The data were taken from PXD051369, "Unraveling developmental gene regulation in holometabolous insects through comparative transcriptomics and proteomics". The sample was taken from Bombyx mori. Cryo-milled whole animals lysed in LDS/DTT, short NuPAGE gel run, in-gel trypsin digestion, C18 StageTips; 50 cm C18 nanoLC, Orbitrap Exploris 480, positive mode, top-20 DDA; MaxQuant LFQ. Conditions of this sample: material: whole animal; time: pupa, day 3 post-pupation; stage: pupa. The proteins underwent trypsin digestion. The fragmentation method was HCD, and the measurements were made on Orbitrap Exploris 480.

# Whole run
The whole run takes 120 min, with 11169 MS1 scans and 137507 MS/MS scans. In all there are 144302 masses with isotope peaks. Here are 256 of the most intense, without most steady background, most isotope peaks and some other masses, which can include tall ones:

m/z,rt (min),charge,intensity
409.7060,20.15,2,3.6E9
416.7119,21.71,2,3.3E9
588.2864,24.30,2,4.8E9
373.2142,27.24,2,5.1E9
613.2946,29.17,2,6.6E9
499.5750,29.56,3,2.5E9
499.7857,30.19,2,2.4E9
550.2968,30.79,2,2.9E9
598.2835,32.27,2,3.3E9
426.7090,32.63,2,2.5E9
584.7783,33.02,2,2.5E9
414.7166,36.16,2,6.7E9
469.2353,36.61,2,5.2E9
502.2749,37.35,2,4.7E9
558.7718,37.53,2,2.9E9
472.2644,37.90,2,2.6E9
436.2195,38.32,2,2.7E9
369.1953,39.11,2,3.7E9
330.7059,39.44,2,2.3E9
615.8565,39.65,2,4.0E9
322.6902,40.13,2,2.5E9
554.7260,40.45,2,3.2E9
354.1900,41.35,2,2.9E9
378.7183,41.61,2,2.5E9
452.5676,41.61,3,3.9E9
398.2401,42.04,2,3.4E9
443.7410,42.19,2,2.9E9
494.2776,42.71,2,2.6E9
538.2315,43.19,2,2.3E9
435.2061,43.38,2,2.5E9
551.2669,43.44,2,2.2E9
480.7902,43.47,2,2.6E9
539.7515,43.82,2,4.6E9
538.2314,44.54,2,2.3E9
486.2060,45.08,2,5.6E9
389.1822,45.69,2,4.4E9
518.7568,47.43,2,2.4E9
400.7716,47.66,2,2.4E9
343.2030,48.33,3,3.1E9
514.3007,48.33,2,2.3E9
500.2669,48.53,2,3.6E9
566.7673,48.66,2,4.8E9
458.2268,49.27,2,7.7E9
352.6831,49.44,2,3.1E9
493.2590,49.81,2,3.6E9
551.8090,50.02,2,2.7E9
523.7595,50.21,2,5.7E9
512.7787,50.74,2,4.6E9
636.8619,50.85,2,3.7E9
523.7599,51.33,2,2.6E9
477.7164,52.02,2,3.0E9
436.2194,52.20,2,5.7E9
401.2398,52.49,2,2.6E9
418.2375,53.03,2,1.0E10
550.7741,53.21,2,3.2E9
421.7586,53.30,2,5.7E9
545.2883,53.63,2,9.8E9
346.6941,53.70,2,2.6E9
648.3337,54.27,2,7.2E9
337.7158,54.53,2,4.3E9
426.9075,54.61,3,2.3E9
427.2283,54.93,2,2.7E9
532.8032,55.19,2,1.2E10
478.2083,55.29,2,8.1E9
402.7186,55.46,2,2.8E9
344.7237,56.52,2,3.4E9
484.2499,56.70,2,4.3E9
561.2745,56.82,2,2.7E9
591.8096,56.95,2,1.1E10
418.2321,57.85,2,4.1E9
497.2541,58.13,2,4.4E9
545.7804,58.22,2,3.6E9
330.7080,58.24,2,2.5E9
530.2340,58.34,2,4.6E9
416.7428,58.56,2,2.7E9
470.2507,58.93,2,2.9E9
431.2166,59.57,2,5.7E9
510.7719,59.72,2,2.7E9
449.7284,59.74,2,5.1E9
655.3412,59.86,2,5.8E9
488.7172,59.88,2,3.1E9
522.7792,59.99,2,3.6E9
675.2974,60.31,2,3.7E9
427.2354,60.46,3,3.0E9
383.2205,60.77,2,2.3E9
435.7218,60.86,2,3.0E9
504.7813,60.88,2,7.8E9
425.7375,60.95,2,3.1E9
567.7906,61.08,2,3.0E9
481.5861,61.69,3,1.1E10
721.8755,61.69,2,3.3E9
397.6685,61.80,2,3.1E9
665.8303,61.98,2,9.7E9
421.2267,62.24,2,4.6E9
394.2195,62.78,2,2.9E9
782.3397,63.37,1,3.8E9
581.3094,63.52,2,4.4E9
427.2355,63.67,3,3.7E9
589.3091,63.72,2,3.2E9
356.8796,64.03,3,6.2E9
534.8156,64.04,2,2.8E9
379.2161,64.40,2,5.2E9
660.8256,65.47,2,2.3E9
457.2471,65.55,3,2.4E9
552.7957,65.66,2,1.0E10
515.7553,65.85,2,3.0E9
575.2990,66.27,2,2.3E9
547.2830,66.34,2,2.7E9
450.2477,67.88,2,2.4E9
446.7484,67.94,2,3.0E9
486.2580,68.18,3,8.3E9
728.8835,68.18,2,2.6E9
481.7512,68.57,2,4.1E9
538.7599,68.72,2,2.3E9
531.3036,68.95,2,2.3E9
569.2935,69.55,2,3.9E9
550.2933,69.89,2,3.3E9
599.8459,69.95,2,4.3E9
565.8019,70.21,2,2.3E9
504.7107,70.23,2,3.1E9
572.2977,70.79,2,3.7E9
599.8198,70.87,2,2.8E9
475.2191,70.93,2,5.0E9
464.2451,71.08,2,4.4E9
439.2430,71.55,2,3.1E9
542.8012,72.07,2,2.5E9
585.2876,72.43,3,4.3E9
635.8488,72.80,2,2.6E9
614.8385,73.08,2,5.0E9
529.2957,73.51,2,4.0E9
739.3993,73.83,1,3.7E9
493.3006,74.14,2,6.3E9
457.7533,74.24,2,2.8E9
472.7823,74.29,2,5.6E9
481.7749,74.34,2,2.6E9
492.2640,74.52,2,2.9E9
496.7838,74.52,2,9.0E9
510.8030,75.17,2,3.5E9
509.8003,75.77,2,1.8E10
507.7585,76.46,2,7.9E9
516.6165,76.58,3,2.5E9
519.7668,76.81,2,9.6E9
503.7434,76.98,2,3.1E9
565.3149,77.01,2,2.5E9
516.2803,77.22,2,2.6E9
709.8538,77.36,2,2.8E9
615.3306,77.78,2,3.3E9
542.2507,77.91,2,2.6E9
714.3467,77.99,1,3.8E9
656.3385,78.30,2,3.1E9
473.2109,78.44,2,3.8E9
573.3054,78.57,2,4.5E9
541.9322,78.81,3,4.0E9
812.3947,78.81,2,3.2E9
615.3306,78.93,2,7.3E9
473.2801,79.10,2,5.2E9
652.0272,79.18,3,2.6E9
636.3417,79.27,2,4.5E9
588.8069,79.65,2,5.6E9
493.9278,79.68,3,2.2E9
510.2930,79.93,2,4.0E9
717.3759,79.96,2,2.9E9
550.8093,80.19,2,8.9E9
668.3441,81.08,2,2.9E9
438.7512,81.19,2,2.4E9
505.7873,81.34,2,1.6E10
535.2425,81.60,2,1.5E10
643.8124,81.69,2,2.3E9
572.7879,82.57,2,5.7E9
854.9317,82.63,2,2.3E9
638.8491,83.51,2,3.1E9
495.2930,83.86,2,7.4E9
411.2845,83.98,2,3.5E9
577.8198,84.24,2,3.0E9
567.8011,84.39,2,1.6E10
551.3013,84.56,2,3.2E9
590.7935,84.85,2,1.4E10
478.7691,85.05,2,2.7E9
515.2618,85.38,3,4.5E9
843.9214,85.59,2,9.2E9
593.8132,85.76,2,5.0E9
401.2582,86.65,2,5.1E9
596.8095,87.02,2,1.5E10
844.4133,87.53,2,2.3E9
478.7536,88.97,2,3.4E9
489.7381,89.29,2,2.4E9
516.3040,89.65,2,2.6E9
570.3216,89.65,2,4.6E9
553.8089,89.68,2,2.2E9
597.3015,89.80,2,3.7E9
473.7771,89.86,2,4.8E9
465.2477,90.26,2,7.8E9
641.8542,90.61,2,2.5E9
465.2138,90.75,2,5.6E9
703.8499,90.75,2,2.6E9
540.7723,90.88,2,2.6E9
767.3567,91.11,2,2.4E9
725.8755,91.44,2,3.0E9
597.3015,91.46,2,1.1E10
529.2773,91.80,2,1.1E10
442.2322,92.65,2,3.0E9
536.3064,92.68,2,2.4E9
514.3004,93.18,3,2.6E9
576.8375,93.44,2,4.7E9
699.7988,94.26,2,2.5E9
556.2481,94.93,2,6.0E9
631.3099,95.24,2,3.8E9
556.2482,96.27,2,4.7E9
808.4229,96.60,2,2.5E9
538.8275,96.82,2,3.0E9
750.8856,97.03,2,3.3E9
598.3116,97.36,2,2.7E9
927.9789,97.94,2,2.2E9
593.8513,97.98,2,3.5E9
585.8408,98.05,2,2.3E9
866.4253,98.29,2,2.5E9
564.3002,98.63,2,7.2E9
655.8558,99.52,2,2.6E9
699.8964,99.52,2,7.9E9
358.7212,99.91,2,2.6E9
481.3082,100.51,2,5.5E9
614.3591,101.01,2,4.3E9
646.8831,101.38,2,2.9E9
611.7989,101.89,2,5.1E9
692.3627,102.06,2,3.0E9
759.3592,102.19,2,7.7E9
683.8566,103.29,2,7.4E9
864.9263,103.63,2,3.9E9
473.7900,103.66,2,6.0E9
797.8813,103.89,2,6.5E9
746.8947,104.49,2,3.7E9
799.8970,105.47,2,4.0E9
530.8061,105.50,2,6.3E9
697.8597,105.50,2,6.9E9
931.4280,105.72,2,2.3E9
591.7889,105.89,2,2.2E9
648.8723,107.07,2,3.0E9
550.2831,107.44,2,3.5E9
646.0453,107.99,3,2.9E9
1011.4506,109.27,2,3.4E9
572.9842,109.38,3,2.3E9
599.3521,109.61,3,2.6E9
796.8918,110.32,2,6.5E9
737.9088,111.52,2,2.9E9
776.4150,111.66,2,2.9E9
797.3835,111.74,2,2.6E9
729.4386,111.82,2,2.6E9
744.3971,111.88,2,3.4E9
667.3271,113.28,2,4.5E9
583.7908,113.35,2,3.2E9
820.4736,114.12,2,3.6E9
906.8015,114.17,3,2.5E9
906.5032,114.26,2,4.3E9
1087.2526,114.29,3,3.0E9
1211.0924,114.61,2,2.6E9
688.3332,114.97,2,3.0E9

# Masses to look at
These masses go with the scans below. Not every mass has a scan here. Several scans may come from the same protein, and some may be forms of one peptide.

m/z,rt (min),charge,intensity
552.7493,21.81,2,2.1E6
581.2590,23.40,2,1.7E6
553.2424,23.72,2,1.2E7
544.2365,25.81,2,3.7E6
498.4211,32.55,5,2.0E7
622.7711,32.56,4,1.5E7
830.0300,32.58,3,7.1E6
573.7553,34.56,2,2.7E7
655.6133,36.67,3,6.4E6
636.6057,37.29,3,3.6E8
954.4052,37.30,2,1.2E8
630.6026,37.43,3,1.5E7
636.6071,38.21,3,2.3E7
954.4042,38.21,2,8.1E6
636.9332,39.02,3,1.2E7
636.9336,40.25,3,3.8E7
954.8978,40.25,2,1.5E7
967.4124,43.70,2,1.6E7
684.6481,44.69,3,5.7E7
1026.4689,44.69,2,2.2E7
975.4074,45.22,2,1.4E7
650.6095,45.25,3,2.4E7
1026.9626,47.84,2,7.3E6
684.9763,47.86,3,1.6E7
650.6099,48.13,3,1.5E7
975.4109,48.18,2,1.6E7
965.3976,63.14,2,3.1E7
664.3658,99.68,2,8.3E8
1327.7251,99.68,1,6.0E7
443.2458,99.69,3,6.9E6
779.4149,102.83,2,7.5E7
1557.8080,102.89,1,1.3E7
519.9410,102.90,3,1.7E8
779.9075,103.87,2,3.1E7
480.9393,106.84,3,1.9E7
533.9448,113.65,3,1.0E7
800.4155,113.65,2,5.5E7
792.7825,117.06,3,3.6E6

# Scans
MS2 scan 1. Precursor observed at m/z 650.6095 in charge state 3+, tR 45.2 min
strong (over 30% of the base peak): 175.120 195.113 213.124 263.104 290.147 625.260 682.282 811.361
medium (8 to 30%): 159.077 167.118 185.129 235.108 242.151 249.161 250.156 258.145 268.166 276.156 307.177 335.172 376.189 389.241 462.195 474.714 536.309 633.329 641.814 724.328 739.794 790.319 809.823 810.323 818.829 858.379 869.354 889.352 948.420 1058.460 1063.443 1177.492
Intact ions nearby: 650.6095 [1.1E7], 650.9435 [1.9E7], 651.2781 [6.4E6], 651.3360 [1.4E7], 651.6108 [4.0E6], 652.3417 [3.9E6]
Identified fragments: 159.077 (internal-GT); 175.120 (y1); 185.129 (a2); 195.113 (b2-H2O); 213.124 (b2); 290.147 (y2); 462.195 (y4); 474.714 (y8^2); 625.260 (y5); 682.282 (y12^2); 724.328 (y6); 739.794 (y13^2); 790.319 (y14^2); 809.823 (y15-H2O^2); 810.323 (y15-NH3^2); 811.361 (y7); 818.829 (y15^2); 869.354 (y16^2); 889.352 (y17-NH3^2); 948.420 (y8); 1063.443 (y9); 1177.492 (y10)
Match: (+42.01)-LGTGTDGENDHSVYGDDR (0.85)
From: a variant or close relative of 30K protein 8 (100146102, H9J4M4)

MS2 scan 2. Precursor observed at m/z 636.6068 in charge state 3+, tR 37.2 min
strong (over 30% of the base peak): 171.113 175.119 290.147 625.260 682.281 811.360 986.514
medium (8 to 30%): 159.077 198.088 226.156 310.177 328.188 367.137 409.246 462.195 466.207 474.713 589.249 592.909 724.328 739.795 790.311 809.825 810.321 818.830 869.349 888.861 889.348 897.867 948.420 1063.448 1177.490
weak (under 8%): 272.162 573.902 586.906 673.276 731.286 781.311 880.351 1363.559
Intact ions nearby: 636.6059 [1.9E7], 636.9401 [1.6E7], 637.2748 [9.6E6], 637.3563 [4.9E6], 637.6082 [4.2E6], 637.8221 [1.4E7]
Compared with scan 1, this peptide measures about 42.01 Da lighter. Recurring here: that scan's y8^2, y9, y10, y12^2, y13^2, y14^2, y15^2 and y16^2. Shifted by that mass: scan 1's b2 to 171.113.
Identified fragments: 159.077 (internal-GT); 171.113 (b2); 175.119 (y1); 272.162 (b3); 290.147 (y2); 367.137 (internal-NDH); 462.195 (y4); 474.713 (y8^2); 589.249 (y10^2); 625.260 (y5); 673.276 (y12-H2O^2); 682.281 (y12^2); 724.328 (y6); 731.286 (y13-NH3^2); 739.795 (y13^2); 781.311 (y14-H2O^2); 790.311 (y14^2); 810.321 (y15-NH3^2); 811.360 (y7); 818.830 (y15^2); 869.349 (y16^2); 888.861 (y17-H2O^2); 889.348 (y17-NH3^2); 897.867 (y17^2); 948.420 (y8); 1063.448 (y9); 1177.490 (y10); 1363.559 (y12)
Match: LGTGTDGENDHSVYGDDR (0.99)
From: a variant or close relative of 30K protein 8 (100146102, H9J4M4)

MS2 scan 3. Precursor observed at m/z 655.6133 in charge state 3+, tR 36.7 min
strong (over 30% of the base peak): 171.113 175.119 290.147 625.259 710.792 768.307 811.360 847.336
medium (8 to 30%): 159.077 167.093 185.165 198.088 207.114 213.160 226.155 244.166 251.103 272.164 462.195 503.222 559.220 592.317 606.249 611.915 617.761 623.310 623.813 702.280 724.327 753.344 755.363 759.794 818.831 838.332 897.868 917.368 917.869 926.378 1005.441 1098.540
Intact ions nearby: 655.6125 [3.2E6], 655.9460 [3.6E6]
Compared with scan 2, the neutral mass is about 57.02 Da heavier. Recurring here: scan 2's b2, b3, y1, y2, y4, y5, y6 and y7. Shifted by that mass, divided by the ion's charge: that scan's y8 to 1005.441, y8^2 to 503.222, y10^2 to 617.761, y12^2 to 710.792, y13^2 to 768.307.
Identified fragments: 159.077 (internal-GT); 171.113 (b2); 175.119 (y1); 244.166 (a3); 272.164 (b3); 290.147 (y2); 462.195 (y4); 503.222 (y8^2); 617.761 (y10^2); 625.259 (y5); 702.280 (y12-NH3^2); 710.792 (y12^2); 724.327 (y6); 759.794 (y13-NH3^2); 768.307 (y13^2); 811.360 (y7); 818.831 (y14^2); 847.336 (y15^2); 897.868 (y16^2); 917.368 (y17-H2O^2); 917.869 (y17-NH3^2); 926.378 (y17^2); 1005.441 (y8)
Match: LGTGTDGENDH(+57.02)SVYGDDR (0.90)
From: a variant or close relative of 30K protein 8 (100146102, H9J4M4)

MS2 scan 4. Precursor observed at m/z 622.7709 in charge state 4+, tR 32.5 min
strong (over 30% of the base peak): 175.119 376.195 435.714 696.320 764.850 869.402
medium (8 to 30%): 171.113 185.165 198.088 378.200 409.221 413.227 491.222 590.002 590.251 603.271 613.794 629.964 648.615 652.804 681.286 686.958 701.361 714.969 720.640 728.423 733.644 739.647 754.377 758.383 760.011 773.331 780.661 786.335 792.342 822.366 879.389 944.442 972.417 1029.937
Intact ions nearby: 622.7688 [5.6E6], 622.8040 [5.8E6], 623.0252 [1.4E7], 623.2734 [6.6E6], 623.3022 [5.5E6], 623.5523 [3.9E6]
Against scan 3, this peptide measures about 523.24 Da heavier. Shared peaks include scan 3's b2 and y1. Shifted by that mass, divided by the ion's charge: scan 3's y8^2 to 764.850 (y13^2 here), y10^2 to 879.389 (y15^2 here), y12^2 to 972.417 (y17^2 here), y13^2 to 1029.937 (y18^2 here).
Identified fragments: 171.113 (b2); 175.119 (y1); 378.200 (y6^2); 413.227 (y3); 435.714 (y7^2); 603.271 (y10^2); 648.615 (y17^3); 652.804 (y11^2); 686.958 (y18^3); 696.320 (y12^2); 720.640 (y19^3); 739.647 (y20^3); 764.850 (y13^2); 773.331 (y21^3); 792.342 (y22^3); 822.366 (y14^2); 879.389 (y15^2); 972.417 (y17^2); 1029.937 (y18^2)
Match: LGTGTDGENDHSVYGDDRADTHR (0.90)
From: a variant or close relative of 30K protein 8 (100146102, H9J4M4)

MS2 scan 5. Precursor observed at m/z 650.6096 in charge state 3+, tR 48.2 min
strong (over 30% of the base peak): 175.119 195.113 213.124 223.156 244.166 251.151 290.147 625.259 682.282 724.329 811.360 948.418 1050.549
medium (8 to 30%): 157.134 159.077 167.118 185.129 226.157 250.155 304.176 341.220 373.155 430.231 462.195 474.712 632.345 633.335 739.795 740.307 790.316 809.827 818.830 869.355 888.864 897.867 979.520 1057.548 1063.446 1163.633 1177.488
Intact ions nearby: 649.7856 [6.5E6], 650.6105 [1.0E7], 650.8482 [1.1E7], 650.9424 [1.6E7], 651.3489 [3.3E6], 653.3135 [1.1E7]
Same precursor as scan 1, but 3 min later. Shared peaks include scan 1's y8^2, y9, y10, y12^2, y13^2, y14^2, y15^2 and y16^2.
Identified fragments: 159.077 (internal-GT); 175.119 (y1); 185.129 (a2); 195.113 (b2-H2O); 213.124 (b2); 290.147 (y2); 462.195 (y4); 474.712 (y8^2); 625.259 (y5); 682.282 (y12^2); 724.329 (y6); 739.795 (y13^2); 790.316 (y14^2); 809.827 (y15-H2O^2); 811.360 (y7); 818.830 (y15^2); 869.355 (y16^2); 888.864 (y17-H2O^2); 897.867 (y17^2); 948.418 (y8); 1063.446 (y9); 1177.488 (y10)
Match: (+42.01)-LGTGTDGENDHSVYGDDR (0.85)
From: a variant or close relative of 30K protein 8 (100146102, H9J4M4)

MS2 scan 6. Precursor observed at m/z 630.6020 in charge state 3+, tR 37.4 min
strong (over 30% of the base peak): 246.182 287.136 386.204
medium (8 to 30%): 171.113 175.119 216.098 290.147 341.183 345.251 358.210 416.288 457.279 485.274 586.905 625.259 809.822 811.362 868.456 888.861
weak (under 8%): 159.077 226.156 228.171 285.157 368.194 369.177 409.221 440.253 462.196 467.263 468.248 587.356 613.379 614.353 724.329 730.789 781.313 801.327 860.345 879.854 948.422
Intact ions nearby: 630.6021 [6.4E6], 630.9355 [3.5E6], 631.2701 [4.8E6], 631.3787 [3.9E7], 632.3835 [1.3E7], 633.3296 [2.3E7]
Identified fragments: 171.113 (b2); 175.119 (y1); 216.098 (internal-GTG); 290.147 (y2); 462.196 (y4); 625.259 (y5); 724.329 (y6); 730.789 (y13^2); 781.313 (y14^2); 809.822 (y15^2); 811.362 (y7); 860.345 (y16^2); 879.854 (y17-H2O^2); 888.861 (y17^2); 948.422 (y8)
Match: LGTGTDGEND(-18.01)HSVYGDDR (0.35) or LGTGTD(-18.01)GENDHSVYGDDR (0.35) or LGTGTDGE(-18.01)NDHSVYGDDR (0.15)
From: a variant or close relative of 30K protein 8 (100146102, H9J4M4)

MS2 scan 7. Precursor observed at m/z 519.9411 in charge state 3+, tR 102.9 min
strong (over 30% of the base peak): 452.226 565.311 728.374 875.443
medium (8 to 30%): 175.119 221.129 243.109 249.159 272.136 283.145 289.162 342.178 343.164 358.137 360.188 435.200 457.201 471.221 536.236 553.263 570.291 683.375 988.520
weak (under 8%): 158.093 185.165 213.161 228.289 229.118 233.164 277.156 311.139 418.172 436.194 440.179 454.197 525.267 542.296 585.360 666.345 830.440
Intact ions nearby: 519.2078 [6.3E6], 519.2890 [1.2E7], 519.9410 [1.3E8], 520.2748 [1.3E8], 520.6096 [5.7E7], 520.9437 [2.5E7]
Identified fragments: 158.093 (y1-NH3); 175.119 (y1); 185.165 (internal-VL-CO); 213.161 (internal-VL); 229.118 (b2); 243.109 (internal-NQ); 249.159 (internal-YI-CO); 272.136 (y2-NH3); 277.156 (internal-YI); 283.145 (internal-FY-CO); 289.162 (y2); 311.139 (internal-FY); 342.178 (internal-NQV); 343.164 (b3); 358.137 (internal-DNQ); 435.200 (y3-NH3); 452.226 (y3); 454.197 (b4-NH3); 471.221 (b4); 542.296 (a5); 553.263 (b5-NH3); 565.311 (y4); 570.291 (b5); 666.345 (b6-NH3); 683.375 (b6); 728.374 (y5); 830.440 (b7); 875.443 (y6); 988.520 (y7)
Match: LDNQVLFYIYNR (0.99)
From: a variant or close relative of 30K protein 8 (100146102, H9J4M4)

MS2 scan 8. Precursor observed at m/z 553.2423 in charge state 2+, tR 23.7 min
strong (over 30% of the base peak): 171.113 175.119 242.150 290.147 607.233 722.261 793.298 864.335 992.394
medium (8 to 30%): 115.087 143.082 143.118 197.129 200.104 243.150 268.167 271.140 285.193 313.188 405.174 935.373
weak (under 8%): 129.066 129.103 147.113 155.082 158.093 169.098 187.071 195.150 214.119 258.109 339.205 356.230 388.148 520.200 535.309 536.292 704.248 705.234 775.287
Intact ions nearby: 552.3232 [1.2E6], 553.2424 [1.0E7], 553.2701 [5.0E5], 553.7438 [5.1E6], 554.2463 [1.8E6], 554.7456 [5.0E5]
Identified fragments: 115.087 (internal-AA-CO); 129.066 (internal-GA); 143.082 (internal-AA); 143.118 (a2); 158.093 (y1-NH3); 171.113 (b2); 175.119 (y1); 187.071 (internal-AD); 200.104 (internal-GAA); 214.119 (internal-AAA); 242.150 (b3); 258.109 (internal-AAD); 271.140 (internal-GAAA); 285.193 (a4); 290.147 (y2); 313.188 (b4); 388.148 (y3-NH3); 405.174 (y3); 520.200 (y4); 607.233 (y5); 704.248 (y6-H2O); 705.234 (y6-NH3); 722.261 (y6); 775.287 (y7-H2O); 793.298 (y7); 864.335 (y8); 935.373 (y9); 992.394 (y10)
Match: LGAAADSDN(+0.98)DR (0.99)
From: a variant or close relative of 30K protein 8 (100146102, H9J4M4)

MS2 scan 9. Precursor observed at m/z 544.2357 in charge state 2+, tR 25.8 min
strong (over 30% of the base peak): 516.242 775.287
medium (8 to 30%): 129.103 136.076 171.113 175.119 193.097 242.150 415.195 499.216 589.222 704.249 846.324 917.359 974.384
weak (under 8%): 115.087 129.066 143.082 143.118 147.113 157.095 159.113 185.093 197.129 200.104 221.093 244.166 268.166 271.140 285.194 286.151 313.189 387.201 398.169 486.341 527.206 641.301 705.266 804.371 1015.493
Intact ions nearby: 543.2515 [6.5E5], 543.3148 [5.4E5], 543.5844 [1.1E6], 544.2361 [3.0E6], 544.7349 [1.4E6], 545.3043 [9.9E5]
Relative to scan 8, the neutral mass is about 18.01 Da lighter. The peaks in common include scan 8's b2, b3, b4 and y1. Moved by the same mass: scan 8's y5 to 589.222, y6 to 704.249, y7 to 775.287, y8 to 846.324, y9 to 917.359.
Identified fragments: 115.087 (internal-AA-CO); 129.066 (internal-GA); 143.082 (internal-AA); 143.118 (a2); 171.113 (b2); 175.119 (y1); 200.104 (internal-GAA); 242.150 (b3); 271.140 (internal-GAAA); 285.194 (a4); 313.189 (b4); 589.222 (y5); 704.249 (y6); 775.287 (y7); 846.324 (y8); 917.359 (y9); 974.384 (y10)
Match: LGAAADSDN(-17.03)DR (0.70)
From: a variant or close relative of 30K protein 8 (100146102, H9J4M4), if the peptide is right

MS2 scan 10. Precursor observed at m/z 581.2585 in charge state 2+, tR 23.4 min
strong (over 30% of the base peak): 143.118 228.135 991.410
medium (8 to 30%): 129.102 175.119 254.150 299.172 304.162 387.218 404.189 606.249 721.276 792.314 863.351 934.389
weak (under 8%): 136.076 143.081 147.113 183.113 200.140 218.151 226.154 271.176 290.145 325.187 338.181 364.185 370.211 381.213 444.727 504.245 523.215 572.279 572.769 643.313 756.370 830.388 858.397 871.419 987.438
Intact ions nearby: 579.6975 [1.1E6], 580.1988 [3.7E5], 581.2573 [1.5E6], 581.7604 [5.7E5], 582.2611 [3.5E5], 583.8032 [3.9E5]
Compared with scan 8, the neutral mass is about 56.03 Da heavier. Recurring here: scan 8's y1 and y2. Shifted by that mass: scan 8's y9 to 991.410 (y10 here).
Identified fragments: 143.081 (internal-AA); 143.118 (a1); 175.119 (y1); 200.140 (a2); 228.135 (b2); 271.176 (a3); 290.145 (y2); 299.172 (b3); 370.211 (b4); 404.189 (y3); 606.249 (y5); 721.276 (y6); 792.314 (y7); 863.351 (y8); 934.389 (y9); 991.410 (y10)
Match: (+57.02)-LGAAADSDNDR (0.85)
From: a variant or close relative of 30K protein 8 (100146102, H9J4M4)

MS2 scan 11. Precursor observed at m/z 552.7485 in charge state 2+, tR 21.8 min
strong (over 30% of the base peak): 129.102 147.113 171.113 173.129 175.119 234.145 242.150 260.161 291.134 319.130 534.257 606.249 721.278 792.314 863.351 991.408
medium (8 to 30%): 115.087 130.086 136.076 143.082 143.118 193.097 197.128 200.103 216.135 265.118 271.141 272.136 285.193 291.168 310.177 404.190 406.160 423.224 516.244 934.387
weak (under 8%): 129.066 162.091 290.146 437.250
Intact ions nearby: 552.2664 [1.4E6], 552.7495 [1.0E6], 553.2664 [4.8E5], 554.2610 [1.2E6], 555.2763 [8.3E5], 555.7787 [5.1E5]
Compared with scan 10, the neutral mass is about 57.02 Da lighter. Shared peaks include that scan's y2, y3, y5, y6, y7, y8, y9 and y10. Moved by the same mass: that scan's b2 to 171.113, b3 to 242.150.
Identified fragments: 143.118 (a2); 171.113 (b2); 175.119 (y1); 200.103 (internal-GAA); 242.150 (b3); 271.141 (internal-GAAA); 272.136 (y2-H2O); 290.146 (y2); 404.190 (y3); 606.249 (y5); 721.278 (y6); 792.314 (y7); 863.351 (y8); 934.387 (y9); 991.408 (y10)
Match: LGAAADSDNDR (0.99)
From: a variant or close relative of 30K protein 8 (100146102, H9J4M4)

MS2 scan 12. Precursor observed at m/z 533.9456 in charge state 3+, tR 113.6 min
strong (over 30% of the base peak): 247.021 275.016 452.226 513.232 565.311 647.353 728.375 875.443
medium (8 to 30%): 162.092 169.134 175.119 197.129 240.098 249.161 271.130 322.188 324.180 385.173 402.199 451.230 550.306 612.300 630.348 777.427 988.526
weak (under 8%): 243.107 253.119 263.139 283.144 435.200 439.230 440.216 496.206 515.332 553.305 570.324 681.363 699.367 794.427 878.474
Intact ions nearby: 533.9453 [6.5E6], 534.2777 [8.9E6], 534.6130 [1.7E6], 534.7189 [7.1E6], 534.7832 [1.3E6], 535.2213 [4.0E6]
Against scan 7, this peptide measures about 42.01 Da heavier. Recurring here: scan 7's y1, y3, y4, y5, y6 and y7. Moved by the same mass: scan 7's b2 to 271.130, b3 to 385.173, b4 to 513.232, b5 to 612.300.
Identified fragments: 175.119 (y1); 253.119 (b2-H2O); 271.130 (b2); 385.173 (b3); 435.200 (y3-NH3); 440.216 (internal-YIY); 452.226 (y3); 496.206 (b4-NH3); 513.232 (b4); 565.311 (y4); 612.300 (b5); 728.375 (y5); 875.443 (y6); 988.526 (y7)
Match: (+42.01)-LDNQVLFYIYNR (0.85)
From: a variant or close relative of 30K protein 8 (100146102, H9J4M4)

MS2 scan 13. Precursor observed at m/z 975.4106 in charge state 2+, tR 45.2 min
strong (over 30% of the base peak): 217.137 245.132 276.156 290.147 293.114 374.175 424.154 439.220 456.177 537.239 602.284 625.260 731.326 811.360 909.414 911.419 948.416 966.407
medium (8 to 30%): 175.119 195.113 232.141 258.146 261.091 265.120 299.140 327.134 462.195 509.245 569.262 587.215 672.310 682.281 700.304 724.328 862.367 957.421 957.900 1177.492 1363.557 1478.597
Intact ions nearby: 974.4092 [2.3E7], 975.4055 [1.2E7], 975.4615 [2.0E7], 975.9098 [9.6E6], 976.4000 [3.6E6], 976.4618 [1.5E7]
The same neutral mass as scan 1, at another charge and at about the same time. Shared peaks include that scan's y2, y4, y5, y6, y7, y8, y10 and y12^2.
Identified fragments: 175.119 (y1); 195.113 (b2-H2O); 290.147 (y2); 462.195 (y4); 569.262 (b6-H2O); 625.260 (y5); 682.281 (y12^2); 724.328 (y6); 811.360 (y7); 948.416 (y8); 966.407 (precursor-H2O^2); 1177.492 (y10); 1363.557 (y12)
Match: (+42.01)-LGTGTDGENDHSVYGDDR (0.80)
From: a variant or close relative of 30K protein 8 (100146102, H9J4M4), if the peptide is right

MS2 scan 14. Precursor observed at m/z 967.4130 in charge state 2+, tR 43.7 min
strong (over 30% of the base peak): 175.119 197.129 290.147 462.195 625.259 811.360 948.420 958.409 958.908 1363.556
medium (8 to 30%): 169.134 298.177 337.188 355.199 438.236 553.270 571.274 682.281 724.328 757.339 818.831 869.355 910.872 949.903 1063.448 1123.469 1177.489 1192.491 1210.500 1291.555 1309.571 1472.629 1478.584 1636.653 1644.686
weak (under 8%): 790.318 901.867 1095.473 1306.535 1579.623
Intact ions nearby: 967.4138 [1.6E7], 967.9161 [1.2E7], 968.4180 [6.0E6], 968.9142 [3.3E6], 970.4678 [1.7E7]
Identified fragments: 169.134 (a2); 175.119 (y1); 197.129 (b2); 290.147 (y2); 298.177 (b3); 337.188 (b4-H2O); 355.199 (b4); 438.236 (b5-H2O); 462.195 (y4); 571.274 (b6); 625.259 (y5); 682.281 (y12^2); 724.328 (y6); 757.339 (b8); 790.318 (y14^2); 811.360 (y7); 818.831 (y15^2); 869.355 (y16^2); 948.420 (y8); 958.409 (precursor-H2O^2); 958.908 (precursor-NH3^2); 1063.448 (y9); 1095.473 (a11); 1123.469 (b11); 1177.489 (y10); 1192.491 (b12-H2O); 1210.500 (b12); 1291.555 (b13-H2O); 1306.535 (y11); 1309.571 (b13); 1363.556 (y12); 1472.629 (b14); 1478.584 (y13); 1579.623 (y14); 1636.653 (y15); 1644.686 (b16)
Match: (+26.02)-LGTGTDGENDHSVYGDDR (0.40)
From: a variant or close relative of 30K protein 8 (100146102, H9J4M4), if the peptide is right

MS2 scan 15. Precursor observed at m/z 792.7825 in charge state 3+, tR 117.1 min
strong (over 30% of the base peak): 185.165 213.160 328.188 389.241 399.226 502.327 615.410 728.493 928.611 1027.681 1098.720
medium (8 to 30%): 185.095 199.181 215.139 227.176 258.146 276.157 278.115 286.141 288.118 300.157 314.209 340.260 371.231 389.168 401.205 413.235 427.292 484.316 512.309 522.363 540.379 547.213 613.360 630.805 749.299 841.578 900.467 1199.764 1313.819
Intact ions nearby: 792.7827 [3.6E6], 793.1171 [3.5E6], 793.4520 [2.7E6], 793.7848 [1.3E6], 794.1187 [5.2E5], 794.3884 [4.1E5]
Identified fragments: 185.165 (a2); 199.181 (internal-LI-CO); 213.160 (b2); 215.139 (internal-IT); 227.176 (internal-LI); 258.146 (y2-H2O); 276.157 (y2); 278.115 (internal-YN); 286.141 (internal-VDA); 288.118 (internal-TAD); 300.157 (internal-DAI); 314.209 (internal-SLI); 328.188 (b3); 340.260 (internal-LIL); 371.231 (y3-H2O); 389.168 (internal-TTAD); 389.241 (y3); 399.226 (b4); 401.205 (internal-DAIT); 427.292 (internal-SLIL); 484.316 (y4-H2O); 502.327 (y4); 512.309 (b5); 613.360 (b6); 615.410 (y5); 728.493 (y6); 841.578 (y7); 900.467 (b9); 928.611 (y8); 1027.681 (y9); 1098.720 (y10); 1199.764 (y11); 1313.819 (y12)
Match: LVDAITTADYNTAVSLILLLEK (0.99)
From: 30K protein 8 (100146102, H9J4M4)

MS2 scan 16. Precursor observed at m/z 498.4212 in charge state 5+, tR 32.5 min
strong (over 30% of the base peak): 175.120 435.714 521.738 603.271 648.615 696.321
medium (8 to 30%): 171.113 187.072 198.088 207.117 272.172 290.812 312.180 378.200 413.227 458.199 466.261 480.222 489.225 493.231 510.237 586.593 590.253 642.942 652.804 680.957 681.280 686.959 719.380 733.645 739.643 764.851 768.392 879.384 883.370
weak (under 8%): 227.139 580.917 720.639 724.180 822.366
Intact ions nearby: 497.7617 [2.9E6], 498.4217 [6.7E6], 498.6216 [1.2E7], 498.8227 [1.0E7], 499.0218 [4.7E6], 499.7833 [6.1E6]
Same neutral mass as scan 4, at another charge and at about the same time. Shared peaks include scan 4's y12^2, y13^2, y14^2, y15^2, y17^3, y18^3, y19^3 and y20^3.
Identified fragments: 171.113 (b2); 175.120 (y1); 187.072 (internal-GE); 207.117 (y3^2); 290.812 (y7^3); 312.180 (y2); 378.200 (y6^2); 413.227 (y3); 435.714 (y7^2); 458.199 (internal-DDRA); 493.231 (y8^2); 510.237 (y13^3); 521.738 (y9^2); 586.593 (y15^3); 603.271 (y10^2); 648.615 (y17^3); 652.804 (y11^2); 686.959 (y18^3); 696.321 (y12^2); 720.639 (y19^3); 739.643 (y20^3); 764.851 (y13^2); 822.366 (y14^2); 879.384 (y15^2)
Match: LGTGTDGENDHSVYGDDRADTHR (0.99)
From: a variant or close relative of 30K protein 8 (100146102, H9J4M4)

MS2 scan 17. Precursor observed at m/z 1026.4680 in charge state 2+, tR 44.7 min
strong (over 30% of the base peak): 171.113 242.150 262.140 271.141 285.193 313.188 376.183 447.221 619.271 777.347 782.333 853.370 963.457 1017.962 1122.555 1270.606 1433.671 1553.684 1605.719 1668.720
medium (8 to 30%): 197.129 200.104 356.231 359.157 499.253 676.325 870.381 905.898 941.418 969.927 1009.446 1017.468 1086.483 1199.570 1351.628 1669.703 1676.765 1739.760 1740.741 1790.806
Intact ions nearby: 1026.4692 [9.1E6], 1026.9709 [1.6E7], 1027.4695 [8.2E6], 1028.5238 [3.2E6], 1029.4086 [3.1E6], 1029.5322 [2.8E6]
Against scan 11, the neutral mass is about 947.44 Da heavier. Recurring here: that scan's b2 and b3. Moved by the same mass: that scan's y1 to 1122.555 (y10 here), y3 to 1351.628 (y12 here), y5 to 1553.684 (y14 here), y6 to 1668.720 (y15 here), y7 to 1739.760 (y16 here).
Identified fragments: 171.113 (b2); 200.104 (internal-GAA); 242.150 (b3); 262.140 (y2); 271.141 (internal-GAAA); 285.193 (a4); 313.188 (b4); 359.157 (y3-NH3); 376.183 (y3); 447.221 (y4); 499.253 (b6); 619.271 (y6); 777.347 (y14^2); 782.333 (y7); 853.370 (y8); 870.381 (y16^2); 905.898 (y17^2); 941.418 (y18^2); 969.927 (y19^2); 1017.468 (precursor-H2O^2); 1017.962 (precursor-NH3^2); 1086.483 (b11); 1122.555 (y10); 1199.570 (b12); 1270.606 (b13); 1351.628 (y12); 1433.671 (b14); 1553.684 (y14); 1605.719 (b16); 1668.720 (y15); 1676.765 (b17); 1739.760 (y16); 1790.806 (b18)
Match: LGAAADSDNDRIAYGDANDK (0.99)
From: a variant or close relative of 30K protein 8 (100146102, H9J4M4)

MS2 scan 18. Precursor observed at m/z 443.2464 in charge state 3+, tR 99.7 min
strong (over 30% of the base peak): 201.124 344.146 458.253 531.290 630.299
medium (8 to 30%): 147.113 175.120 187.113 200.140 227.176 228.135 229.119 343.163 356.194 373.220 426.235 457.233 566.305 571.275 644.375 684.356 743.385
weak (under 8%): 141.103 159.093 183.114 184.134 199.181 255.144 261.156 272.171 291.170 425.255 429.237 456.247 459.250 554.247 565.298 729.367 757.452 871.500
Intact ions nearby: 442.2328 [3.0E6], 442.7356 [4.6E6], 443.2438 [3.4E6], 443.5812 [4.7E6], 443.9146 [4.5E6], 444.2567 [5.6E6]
Identified fragments: 175.120 (y1); 187.113 (y3^2); 199.181 (internal-IL-CO); 200.140 (internal-IN-CO); 201.124 (a2); 227.176 (internal-IL); 228.135 (internal-IN); 229.119 (b2); 343.163 (internal-DIN); 344.146 (b3); 356.194 (y3-NH3); 373.220 (y3); 429.237 (a4); 456.247 (internal-LDIN); 457.233 (b4); 531.290 (y5); 554.247 (b5-NH3); 571.275 (b5); 644.375 (y6); 684.356 (b6); 757.452 (y7); 871.500 (y8)
Match: DLDINILSAPTR (0.99)
From: 30K protein 8 (100146102, H9J4M4)

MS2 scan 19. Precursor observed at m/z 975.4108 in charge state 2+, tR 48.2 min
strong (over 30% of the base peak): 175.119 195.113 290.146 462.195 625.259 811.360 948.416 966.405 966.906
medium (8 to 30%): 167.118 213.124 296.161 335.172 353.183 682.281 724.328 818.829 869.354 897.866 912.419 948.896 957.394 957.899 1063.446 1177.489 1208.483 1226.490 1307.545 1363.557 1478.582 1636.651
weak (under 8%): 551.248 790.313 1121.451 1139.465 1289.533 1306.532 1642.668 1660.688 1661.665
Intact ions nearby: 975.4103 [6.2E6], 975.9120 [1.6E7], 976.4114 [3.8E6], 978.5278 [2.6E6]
The same neutral mass as scan 5, in a different charge state and at about the same time. The peaks in common include scan 5's y8, y9, y10, y12^2, y14^2, y15^2, y16^2 and y17^2.
Identified fragments: 175.119 (y1); 195.113 (b2-H2O); 213.124 (b2); 290.146 (y2); 296.161 (b3-H2O); 353.183 (b4-H2O); 462.195 (y4); 625.259 (y5); 682.281 (y12^2); 724.328 (y6); 790.313 (y14^2); 811.360 (y7); 818.829 (y15^2); 869.354 (y16^2); 897.866 (y17^2); 948.416 (y8); 966.405 (precursor-H2O^2); 966.906 (precursor-NH3^2); 1063.446 (y9); 1121.451 (b11-H2O); 1139.465 (b11); 1177.489 (y10); 1208.483 (b12-H2O); 1226.490 (b12); 1306.532 (y11); 1307.545 (b13-H2O); 1363.557 (y12); 1478.582 (y13); 1636.651 (y15); 1642.668 (b16-H2O); 1660.688 (b16)
Match: (+42.01)-LGTGTDGENDHSVYGDDR (0.80)
From: a variant or close relative of 30K protein 8 (100146102, H9J4M4), if the peptide is right

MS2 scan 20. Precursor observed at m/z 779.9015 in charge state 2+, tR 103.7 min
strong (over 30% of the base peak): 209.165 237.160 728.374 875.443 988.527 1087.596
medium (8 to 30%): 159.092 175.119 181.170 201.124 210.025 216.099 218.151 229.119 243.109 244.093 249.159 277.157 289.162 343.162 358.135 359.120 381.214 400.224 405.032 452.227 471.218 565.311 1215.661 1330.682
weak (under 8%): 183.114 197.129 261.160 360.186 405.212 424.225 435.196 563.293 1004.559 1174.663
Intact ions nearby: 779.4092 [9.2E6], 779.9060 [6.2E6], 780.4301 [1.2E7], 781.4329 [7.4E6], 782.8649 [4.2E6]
Identified fragments: 175.119 (y1); 201.124 (a2); 216.099 (internal-N(+0.98)Q-CO); 229.119 (b2); 244.093 (internal-N(+0.98)Q); 249.159 (internal-YI-CO); 261.160 (internal-LF); 277.157 (internal-YI); 289.162 (y2); 343.162 (internal-N(+0.98)QV); 359.120 (internal-DN(+0.98)Q); 424.225 (internal-LFY); 435.196 (y3-NH3); 452.227 (y3); 565.311 (y4); 728.374 (y5); 875.443 (y6); 988.527 (y7); 1087.596 (y8); 1215.661 (y9); 1330.682 (y10)
Match: LDN(+0.98)QVLFYIYNR (0.50) or LDNQVLFYIYNR with an M+1 precursor (0.35) or LDNQ(+0.98)VLFYIYNR (0.15)
From: a variant or close relative of 30K protein 8 (100146102, H9J4M4)

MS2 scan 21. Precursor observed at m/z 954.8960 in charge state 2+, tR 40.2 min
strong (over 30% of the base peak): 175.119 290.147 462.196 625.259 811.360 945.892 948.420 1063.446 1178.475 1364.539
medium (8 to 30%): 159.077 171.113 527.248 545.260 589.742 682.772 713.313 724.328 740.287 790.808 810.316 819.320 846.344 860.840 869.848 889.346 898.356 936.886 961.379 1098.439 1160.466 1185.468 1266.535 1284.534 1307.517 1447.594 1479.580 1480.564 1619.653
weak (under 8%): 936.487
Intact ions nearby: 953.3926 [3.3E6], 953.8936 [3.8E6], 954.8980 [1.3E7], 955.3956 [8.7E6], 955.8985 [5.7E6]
Compared with scan 2, the neutral mass is about 0.98 Da heavier. Shared peaks include that scan's y1, y2, y4, y5, y6, y7, y8 and y9. Shifted by that mass, divided by the ion's charge: scan 2's y10 to 1178.475, y10^2 to 589.742, y12 to 1364.539, y12^2 to 682.772, y13^2 to 740.287.
Identified fragments: 159.077 (internal-GT); 171.113 (b2); 175.119 (y1); 290.147 (y2); 462.196 (y4); 527.248 (b6-H2O); 545.260 (b6); 589.742 (y10^2); 625.259 (y5); 682.772 (y12^2); 713.313 (b8-H2O); 724.328 (y6); 740.287 (y13^2); 790.808 (y14^2); 811.360 (y7); 819.320 (y15^2); 846.344 (b9); 860.840 (y16-H2O^2); 869.848 (y16^2); 889.346 (y17-H2O^2); 898.356 (y17^2); 945.892 (precursor-H2O^2); 948.420 (y8); 961.379 (b10); 1063.446 (y9); 1098.439 (b11); 1160.466 (y10-H2O); 1178.475 (y10); 1185.468 (b12); 1266.535 (b13-H2O); 1284.534 (b13); 1307.517 (y11); 1364.539 (y12); 1447.594 (b14); 1479.580 (y13); 1619.653 (b16)
Match: LGTGTDGEN(+0.98)DHSVYGDDR (0.99)
From: a variant or close relative of 30K protein 8 (100146102, H9J4M4)

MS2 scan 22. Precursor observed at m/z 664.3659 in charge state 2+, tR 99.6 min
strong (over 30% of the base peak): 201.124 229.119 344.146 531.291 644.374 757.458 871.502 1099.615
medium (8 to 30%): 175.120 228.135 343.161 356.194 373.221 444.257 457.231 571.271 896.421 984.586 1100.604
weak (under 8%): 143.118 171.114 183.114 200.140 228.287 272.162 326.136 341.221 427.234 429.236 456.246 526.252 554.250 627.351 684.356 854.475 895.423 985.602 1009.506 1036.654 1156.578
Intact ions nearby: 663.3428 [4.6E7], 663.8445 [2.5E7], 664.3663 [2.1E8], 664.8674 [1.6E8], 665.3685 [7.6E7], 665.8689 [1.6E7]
Same neutral mass as scan 18, in a different charge state and at about the same time. The peaks in common include scan 18's b5, b6, y1, y3, y5, y6, y7 and y8.
Identified fragments: 175.120 (y1); 200.140 (internal-IN-CO); 201.124 (a2); 228.135 (internal-IN); 229.119 (b2); 272.162 (internal-LSA); 326.136 (b3-H2O); 341.221 (internal-INI); 343.161 (internal-DIN); 344.146 (b3); 356.194 (y3-NH3); 373.221 (y3); 427.234 (y4-NH3); 429.236 (a4); 444.257 (y4); 456.246 (internal-LDIN); 457.231 (b4); 531.291 (y5); 554.250 (b5-NH3); 571.271 (b5); 627.351 (y6-NH3); 644.374 (y6); 684.356 (b6); 757.458 (y7); 854.475 (y8-NH3); 871.502 (y8); 984.586 (y9); 1099.615 (y10)
Match: DLDINILSAPTR (0.99)
From: 30K protein 8 (100146102, H9J4M4)

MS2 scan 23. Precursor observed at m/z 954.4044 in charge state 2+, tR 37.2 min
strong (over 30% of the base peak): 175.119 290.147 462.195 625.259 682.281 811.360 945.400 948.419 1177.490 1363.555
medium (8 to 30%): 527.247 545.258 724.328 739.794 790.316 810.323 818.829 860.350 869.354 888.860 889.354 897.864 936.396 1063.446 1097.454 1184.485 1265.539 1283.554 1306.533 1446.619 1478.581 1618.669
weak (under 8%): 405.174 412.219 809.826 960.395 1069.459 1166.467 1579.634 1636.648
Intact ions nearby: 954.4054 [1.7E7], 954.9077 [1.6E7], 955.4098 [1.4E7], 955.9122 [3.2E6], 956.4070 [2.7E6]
Same neutral mass as scan 2, in a different charge state and at about the same time. Recurring here: that scan's y10, y12, y12^2, y13^2, y14^2, y15^2, y16^2 and y17^2.
Identified fragments: 175.119 (y1); 290.147 (y2); 405.174 (y3); 412.219 (b5-H2O); 462.195 (y4); 527.247 (b6-H2O); 545.258 (b6); 625.259 (y5); 682.281 (y12^2); 724.328 (y6); 739.794 (y13^2); 790.316 (y14^2); 810.323 (y15-NH3^2); 811.360 (y7); 818.829 (y15^2); 860.350 (y16-H2O^2); 869.354 (y16^2); 888.860 (y17-H2O^2); 889.354 (y17-NH3^2); 897.864 (y17^2); 945.400 (precursor-H2O^2); 948.419 (y8); 960.395 (b10); 1063.446 (y9); 1069.459 (a11); 1097.454 (b11); 1166.467 (b12-H2O); 1177.490 (y10); 1184.485 (b12); 1265.539 (b13-H2O); 1283.554 (b13); 1306.533 (y11); 1363.555 (y12); 1446.619 (b14); 1478.581 (y13); 1579.634 (y14); 1618.669 (b16); 1636.648 (y15)
Match: LGTGTDGENDHSVYGDDR (0.99)
From: a variant or close relative of 30K protein 8 (100146102, H9J4M4)

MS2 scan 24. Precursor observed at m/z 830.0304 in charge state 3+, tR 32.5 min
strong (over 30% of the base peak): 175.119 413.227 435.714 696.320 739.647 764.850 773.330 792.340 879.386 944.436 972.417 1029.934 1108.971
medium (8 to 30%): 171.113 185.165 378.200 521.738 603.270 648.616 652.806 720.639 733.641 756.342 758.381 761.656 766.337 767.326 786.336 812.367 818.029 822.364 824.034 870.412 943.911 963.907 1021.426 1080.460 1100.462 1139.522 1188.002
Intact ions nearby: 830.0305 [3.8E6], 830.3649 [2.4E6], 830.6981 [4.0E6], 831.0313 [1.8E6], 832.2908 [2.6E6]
Same neutral mass as scan 16, at another charge and at about the same time. Shared peaks include that scan's y9^2, y10^2, y11^2, y12^2, y13^2, y14^2, y15^2 and y20^3.
Identified fragments: 171.113 (b2); 175.119 (y1); 378.200 (y6^2); 413.227 (y3); 435.714 (y7^2); 521.738 (y9^2); 603.270 (y10^2); 652.806 (y11^2); 696.320 (y12^2); 739.647 (y20^3); 756.342 (y13-NH3^2); 764.850 (y13^2); 773.330 (y21^3); 792.340 (y22^3); 822.364 (y14^2); 824.034 (precursor-H2O^3); 870.412 (y7); 879.386 (y15^2); 943.911 (y16^2); 963.907 (y17-NH3^2); 972.417 (y17^2); 1021.426 (y18-NH3^2); 1029.934 (y18^2); 1080.460 (y19^2); 1100.462 (y20-NH3^2); 1108.971 (y20^2); 1188.002 (y22^2)
Match: LGTGTDGENDHSVYGDDRADTHR (0.99)
From: a variant or close relative of 30K protein 8 (100146102, H9J4M4)

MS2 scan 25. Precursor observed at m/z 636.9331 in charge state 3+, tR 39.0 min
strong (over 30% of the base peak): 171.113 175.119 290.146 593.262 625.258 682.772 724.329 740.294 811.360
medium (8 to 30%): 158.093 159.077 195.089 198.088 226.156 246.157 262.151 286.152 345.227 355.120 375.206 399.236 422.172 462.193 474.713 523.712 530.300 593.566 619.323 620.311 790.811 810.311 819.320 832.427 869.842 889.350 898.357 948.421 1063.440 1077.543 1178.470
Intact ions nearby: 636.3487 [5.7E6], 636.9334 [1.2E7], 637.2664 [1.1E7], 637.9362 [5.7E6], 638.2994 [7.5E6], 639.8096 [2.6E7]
The same neutral mass as scan 21, in a different charge state. Recurring here: that scan's y8, y9, y10, y12^2, y14^2, y15^2, y16^2 and y17^2.
Identified fragments: 158.093 (y1-NH3); 159.077 (internal-GT); 171.113 (b2); 175.119 (y1); 290.146 (y2); 462.193 (y4); 474.713 (y8^2); 523.712 (y9-NH3^2); 625.258 (y5); 682.772 (y12^2); 724.329 (y6); 790.811 (y14^2); 811.360 (y7); 819.320 (y15^2); 869.842 (y16^2); 889.350 (y17-H2O^2); 898.357 (y17^2); 948.421 (y8); 1063.440 (y9); 1178.470 (y10)
Match: LGTGTDGEN(+0.98)DHSVYGDDR (0.98)
From: a variant or close relative of 30K protein 8 (100146102, H9J4M4)

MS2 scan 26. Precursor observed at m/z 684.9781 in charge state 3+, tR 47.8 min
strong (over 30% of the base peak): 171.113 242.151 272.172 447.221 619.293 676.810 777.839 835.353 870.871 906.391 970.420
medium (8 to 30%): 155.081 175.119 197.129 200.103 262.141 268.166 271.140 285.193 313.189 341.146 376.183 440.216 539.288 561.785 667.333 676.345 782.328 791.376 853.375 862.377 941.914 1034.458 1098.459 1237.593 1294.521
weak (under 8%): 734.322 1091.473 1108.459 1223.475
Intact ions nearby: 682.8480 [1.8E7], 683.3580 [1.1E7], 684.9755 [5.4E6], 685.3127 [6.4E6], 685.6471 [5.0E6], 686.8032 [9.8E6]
Relative to scan 17, this peptide measures about 0.99 Da heavier. Shared peaks include scan 17's b2, b3, b4, y2, y3, y4, y7 and y8. Shifted by that mass, divided by the ion's charge: scan 17's y14^2 to 777.839, y16^2 to 870.871, y17^2 to 906.391, y18^2 to 941.914, y19^2 to 970.420.
Identified fragments: 171.113 (b2); 200.103 (internal-GAA); 242.151 (b3); 262.141 (y2); 271.140 (internal-GAAA); 285.193 (a4); 313.189 (b4); 376.183 (y3); 447.221 (y4); 561.785 (y10^2); 619.293 (y11^2); 676.810 (y12^2); 734.322 (y13^2); 777.839 (y14^2); 782.328 (y7); 835.353 (y15^2); 853.375 (y8); 870.871 (y16^2); 906.391 (y17^2); 941.914 (y18^2); 970.420 (y19^2); 1237.593 (y11)
Match: LGAAADSDN(+0.98)DRIAYGDANDK (0.99)
From: a variant or close relative of 30K protein 8 (100146102, H9J4M4)

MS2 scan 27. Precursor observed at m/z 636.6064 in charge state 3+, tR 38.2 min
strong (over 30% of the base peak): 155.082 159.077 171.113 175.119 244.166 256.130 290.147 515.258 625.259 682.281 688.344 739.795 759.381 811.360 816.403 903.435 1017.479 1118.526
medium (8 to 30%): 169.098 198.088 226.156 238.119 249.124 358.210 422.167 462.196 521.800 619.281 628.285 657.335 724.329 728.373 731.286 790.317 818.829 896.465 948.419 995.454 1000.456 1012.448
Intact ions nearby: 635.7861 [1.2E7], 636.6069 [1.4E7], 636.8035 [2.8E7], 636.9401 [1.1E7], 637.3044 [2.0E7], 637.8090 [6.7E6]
Same precursor as scan 2. Recurring here: that scan's y5, y6, y7, y8, y12^2, y13^2, y14^2 and y15^2.
Identified fragments: 159.077 (internal-GT); 171.113 (b2); 175.119 (y1); 244.166 (a3); 290.147 (y2); 462.196 (y4); 625.259 (y5); 682.281 (y12^2); 724.329 (y6); 731.286 (y13-NH3^2); 739.795 (y13^2); 790.317 (y14^2); 811.360 (y7); 818.829 (y15^2); 948.419 (y8)
Match: LGTGTDGENDHSVYGDDR (0.99)
From: a variant or close relative of 30K protein 8 (100146102, H9J4M4)
Looks chimeric with: GPTNSGAGSWNPK (2+), giving 155.082 (b2); 256.130 (b3); 358.210 (y3); 688.344 (y6); 759.381 (y7); 816.403 (y8); 903.435 (y9); 1017.479 (y10); 1118.526 (y11)

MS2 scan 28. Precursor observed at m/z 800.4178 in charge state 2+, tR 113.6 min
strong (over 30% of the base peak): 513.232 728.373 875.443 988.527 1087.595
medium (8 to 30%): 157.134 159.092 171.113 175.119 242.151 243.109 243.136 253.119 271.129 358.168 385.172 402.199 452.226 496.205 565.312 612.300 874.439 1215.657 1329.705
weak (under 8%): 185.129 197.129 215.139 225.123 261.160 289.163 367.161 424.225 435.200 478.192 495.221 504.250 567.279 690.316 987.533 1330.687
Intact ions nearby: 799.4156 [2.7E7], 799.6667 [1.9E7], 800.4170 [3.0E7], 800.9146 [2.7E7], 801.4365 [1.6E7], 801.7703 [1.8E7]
Same neutral mass as scan 12, in a different charge state and at about the same time. Shared peaks include that scan's b4, b5, y1, y3, y4, y5, y6 and y7.
Identified fragments: 175.119 (y1); 243.109 (internal-NQ); 243.136 (a2); 253.119 (b2-H2O); 261.160 (internal-LF); 271.129 (b2); 289.163 (y2); 367.161 (b3-H2O); 385.172 (b3); 424.225 (internal-LFY); 435.200 (y3-NH3); 452.226 (y3); 495.221 (b4-H2O); 496.205 (b4-NH3); 513.232 (b4); 565.312 (y4); 612.300 (b5); 728.373 (y5); 875.443 (y6); 988.527 (y7); 1087.595 (y8); 1215.657 (y9); 1329.705 (y10)
Match: (+42.01)-LDNQVLFYIYNR (0.80)
From: a variant or close relative of 30K protein 8 (100146102, H9J4M4), if the peptide is right

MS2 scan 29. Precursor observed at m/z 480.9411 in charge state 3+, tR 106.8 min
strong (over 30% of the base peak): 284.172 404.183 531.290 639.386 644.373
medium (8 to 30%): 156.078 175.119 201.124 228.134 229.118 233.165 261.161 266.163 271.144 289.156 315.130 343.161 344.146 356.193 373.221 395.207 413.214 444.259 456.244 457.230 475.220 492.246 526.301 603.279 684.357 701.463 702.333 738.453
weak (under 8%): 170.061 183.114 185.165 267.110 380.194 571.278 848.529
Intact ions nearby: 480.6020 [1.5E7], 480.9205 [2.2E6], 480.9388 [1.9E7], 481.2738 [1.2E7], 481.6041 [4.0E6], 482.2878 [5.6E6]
Compared with scan 18, this peptide measures about 113.08 Da heavier. Recurring here: that scan's y1, y3, y5 and y6. Moved by the same mass: that scan's b3 to 457.230 (b4 here), b5 to 684.357 (b6 here).
Identified fragments: 175.119 (y1); 201.124 (a2); 229.118 (b2); 343.161 (internal-DIN); 344.146 (internal-DLD); 356.193 (y3-NH3); 373.221 (y3); 444.259 (y4); 456.244 (internal-LDIN); 457.230 (b4); 531.290 (y5); 644.373 (y6); 684.357 (b6)
Match: IDLDINILSAPTR (0.99)
From: 30K protein 8 (100146102, H9J4M4)

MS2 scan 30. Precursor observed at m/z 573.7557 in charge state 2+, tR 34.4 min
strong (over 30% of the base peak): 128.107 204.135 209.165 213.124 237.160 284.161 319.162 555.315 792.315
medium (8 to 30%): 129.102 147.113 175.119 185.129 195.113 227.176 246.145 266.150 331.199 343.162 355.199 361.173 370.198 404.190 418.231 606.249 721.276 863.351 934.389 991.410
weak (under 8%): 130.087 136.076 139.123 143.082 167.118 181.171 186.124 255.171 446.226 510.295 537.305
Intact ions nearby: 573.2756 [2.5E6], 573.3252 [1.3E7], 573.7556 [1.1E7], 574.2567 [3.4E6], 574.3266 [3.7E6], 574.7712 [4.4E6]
Against scan 10, the neutral mass is about 15.01 Da lighter. Shared peaks include that scan's y1, y3, y5, y6, y7, y8, y9 and y10. Moved by the same mass: that scan's b2 to 213.124, b3 to 284.161, b4 to 355.199.
Identified fragments: 128.107 (a1); 143.082 (internal-AA); 175.119 (y1); 185.129 (a2); 195.113 (b2-H2O); 213.124 (b2); 266.150 (b3-H2O); 284.161 (b3); 355.199 (b4); 404.190 (y3); 606.249 (y5); 721.276 (y6); 792.315 (y7); 863.351 (y8); 934.389 (y9); 991.410 (y10)
Match: (+42.01)-LGAAADSDNDR (0.80)
From: a variant or close relative of 30K protein 8 (100146102, H9J4M4), if the peptide is right

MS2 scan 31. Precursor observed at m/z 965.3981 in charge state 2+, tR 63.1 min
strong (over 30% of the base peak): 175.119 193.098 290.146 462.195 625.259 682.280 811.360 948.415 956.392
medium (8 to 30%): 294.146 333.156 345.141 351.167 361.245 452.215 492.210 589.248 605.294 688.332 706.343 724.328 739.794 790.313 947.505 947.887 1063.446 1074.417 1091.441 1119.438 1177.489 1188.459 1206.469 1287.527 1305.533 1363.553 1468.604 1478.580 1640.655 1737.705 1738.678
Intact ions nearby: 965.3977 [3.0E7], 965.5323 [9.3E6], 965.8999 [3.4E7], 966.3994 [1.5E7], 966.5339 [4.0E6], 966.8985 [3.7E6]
Identified fragments: no assignments
Match: not identified

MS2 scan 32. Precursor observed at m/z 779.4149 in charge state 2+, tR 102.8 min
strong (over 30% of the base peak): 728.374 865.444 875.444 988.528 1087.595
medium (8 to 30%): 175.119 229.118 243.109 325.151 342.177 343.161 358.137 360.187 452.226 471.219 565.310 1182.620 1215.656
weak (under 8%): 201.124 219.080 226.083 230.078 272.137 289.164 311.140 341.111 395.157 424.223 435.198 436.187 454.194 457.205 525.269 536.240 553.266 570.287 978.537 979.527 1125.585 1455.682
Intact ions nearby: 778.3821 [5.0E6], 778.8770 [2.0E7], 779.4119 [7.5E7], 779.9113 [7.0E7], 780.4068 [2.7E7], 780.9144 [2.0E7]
The same neutral mass as scan 7, at another charge and at about the same time. The peaks in common include scan 7's b5, y1, y2, y3, y4, y5, y6 and y7.
Identified fragments: 175.119 (y1); 201.124 (a2); 229.118 (b2); 230.078 (internal-DN); 243.109 (internal-NQ); 272.137 (y2-NH3); 289.164 (y2); 311.140 (internal-FY); 325.151 (b3-H2O); 342.177 (internal-NQV); 343.161 (b3); 358.137 (internal-DNQ); 424.223 (internal-LFY); 435.198 (y3-NH3); 452.226 (y3); 454.194 (b4-NH3); 457.205 (internal-DNQV); 471.219 (b4); 553.266 (b5-NH3); 565.310 (y4); 570.287 (b5); 728.374 (y5); 875.444 (y6); 988.528 (y7); 1087.595 (y8); 1215.656 (y9)
Match: LDNQVLFYIYNR (0.90)
From: a variant or close relative of 30K protein 8 (100146102, H9J4M4)

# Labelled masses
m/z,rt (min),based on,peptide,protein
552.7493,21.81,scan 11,LGAAADSDNDR,a variant or close relative of 30K protein 8 (H9J4M4)
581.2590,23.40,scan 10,(+57.02)-LGAAADSDNDR,a variant or close relative of 30K protein 8 (H9J4M4)
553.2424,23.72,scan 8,LGAAADSDN(+0.98)DR,a variant or close relative of 30K protein 8 (H9J4M4)
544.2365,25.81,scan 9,LGAAADSDN(-17.03)DR (uncertain),"a variant or close relative of 30K protein 8 (H9J4M4), if the peptide is right"
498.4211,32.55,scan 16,LGTGTDGENDHSVYGDDRADTHR,a variant or close relative of 30K protein 8 (H9J4M4)
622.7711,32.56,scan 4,LGTGTDGENDHSVYGDDRADTHR,a variant or close relative of 30K protein 8 (H9J4M4)
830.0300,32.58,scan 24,LGTGTDGENDHSVYGDDRADTHR,a variant or close relative of 30K protein 8 (H9J4M4)
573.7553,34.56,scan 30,(+42.01)-LGAAADSDNDR (uncertain),"a variant or close relative of 30K protein 8 (H9J4M4), if the peptide is right"
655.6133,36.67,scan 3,LGTGTDGENDH(+57.02)SVYGDDR,a variant or close relative of 30K protein 8 (H9J4M4)
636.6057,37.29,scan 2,LGTGTDGENDHSVYGDDR,a variant or close relative of 30K protein 8 (H9J4M4)
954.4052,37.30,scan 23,LGTGTDGENDHSVYGDDR,a variant or close relative of 30K protein 8 (H9J4M4)
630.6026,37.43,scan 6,LGTGTDGEND(-18.01)HSVYGDDR (site uncertain),a variant or close relative of 30K protein 8 (H9J4M4)
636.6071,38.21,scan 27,LGTGTDGENDHSVYGDDR,a variant or close relative of 30K protein 8 (H9J4M4)
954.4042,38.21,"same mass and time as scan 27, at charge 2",LGTGTDGENDHSVYGDDR,a variant or close relative of 30K protein 8 (H9J4M4)
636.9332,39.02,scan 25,LGTGTDGEN(+0.98)DHSVYGDDR,a variant or close relative of 30K protein 8 (H9J4M4)
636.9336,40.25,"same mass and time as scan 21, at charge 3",LGTGTDGEN(+0.98)DHSVYGDDR,a variant or close relative of 30K protein 8 (H9J4M4)
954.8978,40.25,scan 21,LGTGTDGEN(+0.98)DHSVYGDDR,a variant or close relative of 30K protein 8 (H9J4M4)
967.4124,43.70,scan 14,(+26.02)-LGTGTDGENDHSVYGDDR (only a guess),"a variant or close relative of 30K protein 8 (H9J4M4), if the peptide is right"
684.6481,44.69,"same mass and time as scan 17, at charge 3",LGAAADSDNDRIAYGDANDK,a variant or close relative of 30K protein 8 (H9J4M4)
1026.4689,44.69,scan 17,LGAAADSDNDRIAYGDANDK,a variant or close relative of 30K protein 8 (H9J4M4)
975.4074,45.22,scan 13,(+42.01)-LGTGTDGENDHSVYGDDR (uncertain),"a variant or close relative of 30K protein 8 (H9J4M4), if the peptide is right"
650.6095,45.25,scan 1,(+42.01)-LGTGTDGENDHSVYGDDR,a variant or close relative of 30K protein 8 (H9J4M4)
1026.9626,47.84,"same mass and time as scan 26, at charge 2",LGAAADSDN(+0.98)DRIAYGDANDK,a variant or close relative of 30K protein 8 (H9J4M4)
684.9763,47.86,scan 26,LGAAADSDN(+0.98)DRIAYGDANDK,a variant or close relative of 30K protein 8 (H9J4M4)
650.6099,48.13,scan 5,(+42.01)-LGTGTDGENDHSVYGDDR,a variant or close relative of 30K protein 8 (H9J4M4)
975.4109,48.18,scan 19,(+42.01)-LGTGTDGENDHSVYGDDR (uncertain),"a variant or close relative of 30K protein 8 (H9J4M4), if the peptide is right"
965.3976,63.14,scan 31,unknown,-
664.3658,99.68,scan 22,DLDINILSAPTR,30K protein 8 (H9J4M4)
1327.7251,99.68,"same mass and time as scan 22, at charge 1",DLDINILSAPTR,30K protein 8 (H9J4M4)
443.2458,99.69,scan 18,DLDINILSAPTR,30K protein 8 (H9J4M4)
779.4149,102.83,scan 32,LDNQVLFYIYNR,a variant or close relative of 30K protein 8 (H9J4M4)
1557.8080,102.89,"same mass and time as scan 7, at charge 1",LDNQVLFYIYNR,a variant or close relative of 30K protein 8 (H9J4M4)
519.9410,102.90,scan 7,LDNQVLFYIYNR,a variant or close relative of 30K protein 8 (H9J4M4)
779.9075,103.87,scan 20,LDN(+0.98)QVLFYIYNR (modification uncertain),a variant or close relative of 30K protein 8 (H9J4M4)
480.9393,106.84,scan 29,IDLDINILSAPTR,30K protein 8 (H9J4M4)
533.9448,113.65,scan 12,(+42.01)-LDNQVLFYIYNR,a variant or close relative of 30K protein 8 (H9J4M4)
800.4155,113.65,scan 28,(+42.01)-LDNQVLFYIYNR (uncertain),"a variant or close relative of 30K protein 8 (H9J4M4), if the peptide is right"
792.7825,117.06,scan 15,LVDAITTADYNTAVSLILLLEK,30K protein 8 (H9J4M4)

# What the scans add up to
- Scans 1, 2, 3, 4, 5, 6, 7, 8, 10, 11, 12, 15, 16, 17, 18, 20, 21, 22, 23, 24, 25, 26, 27, 29 and 32: 8 peptides of 30K protein 8 (100146102, H9J4M4) or of its close relatives. Scans 9, 13, 14, 19, 28 and 30 may belong here too.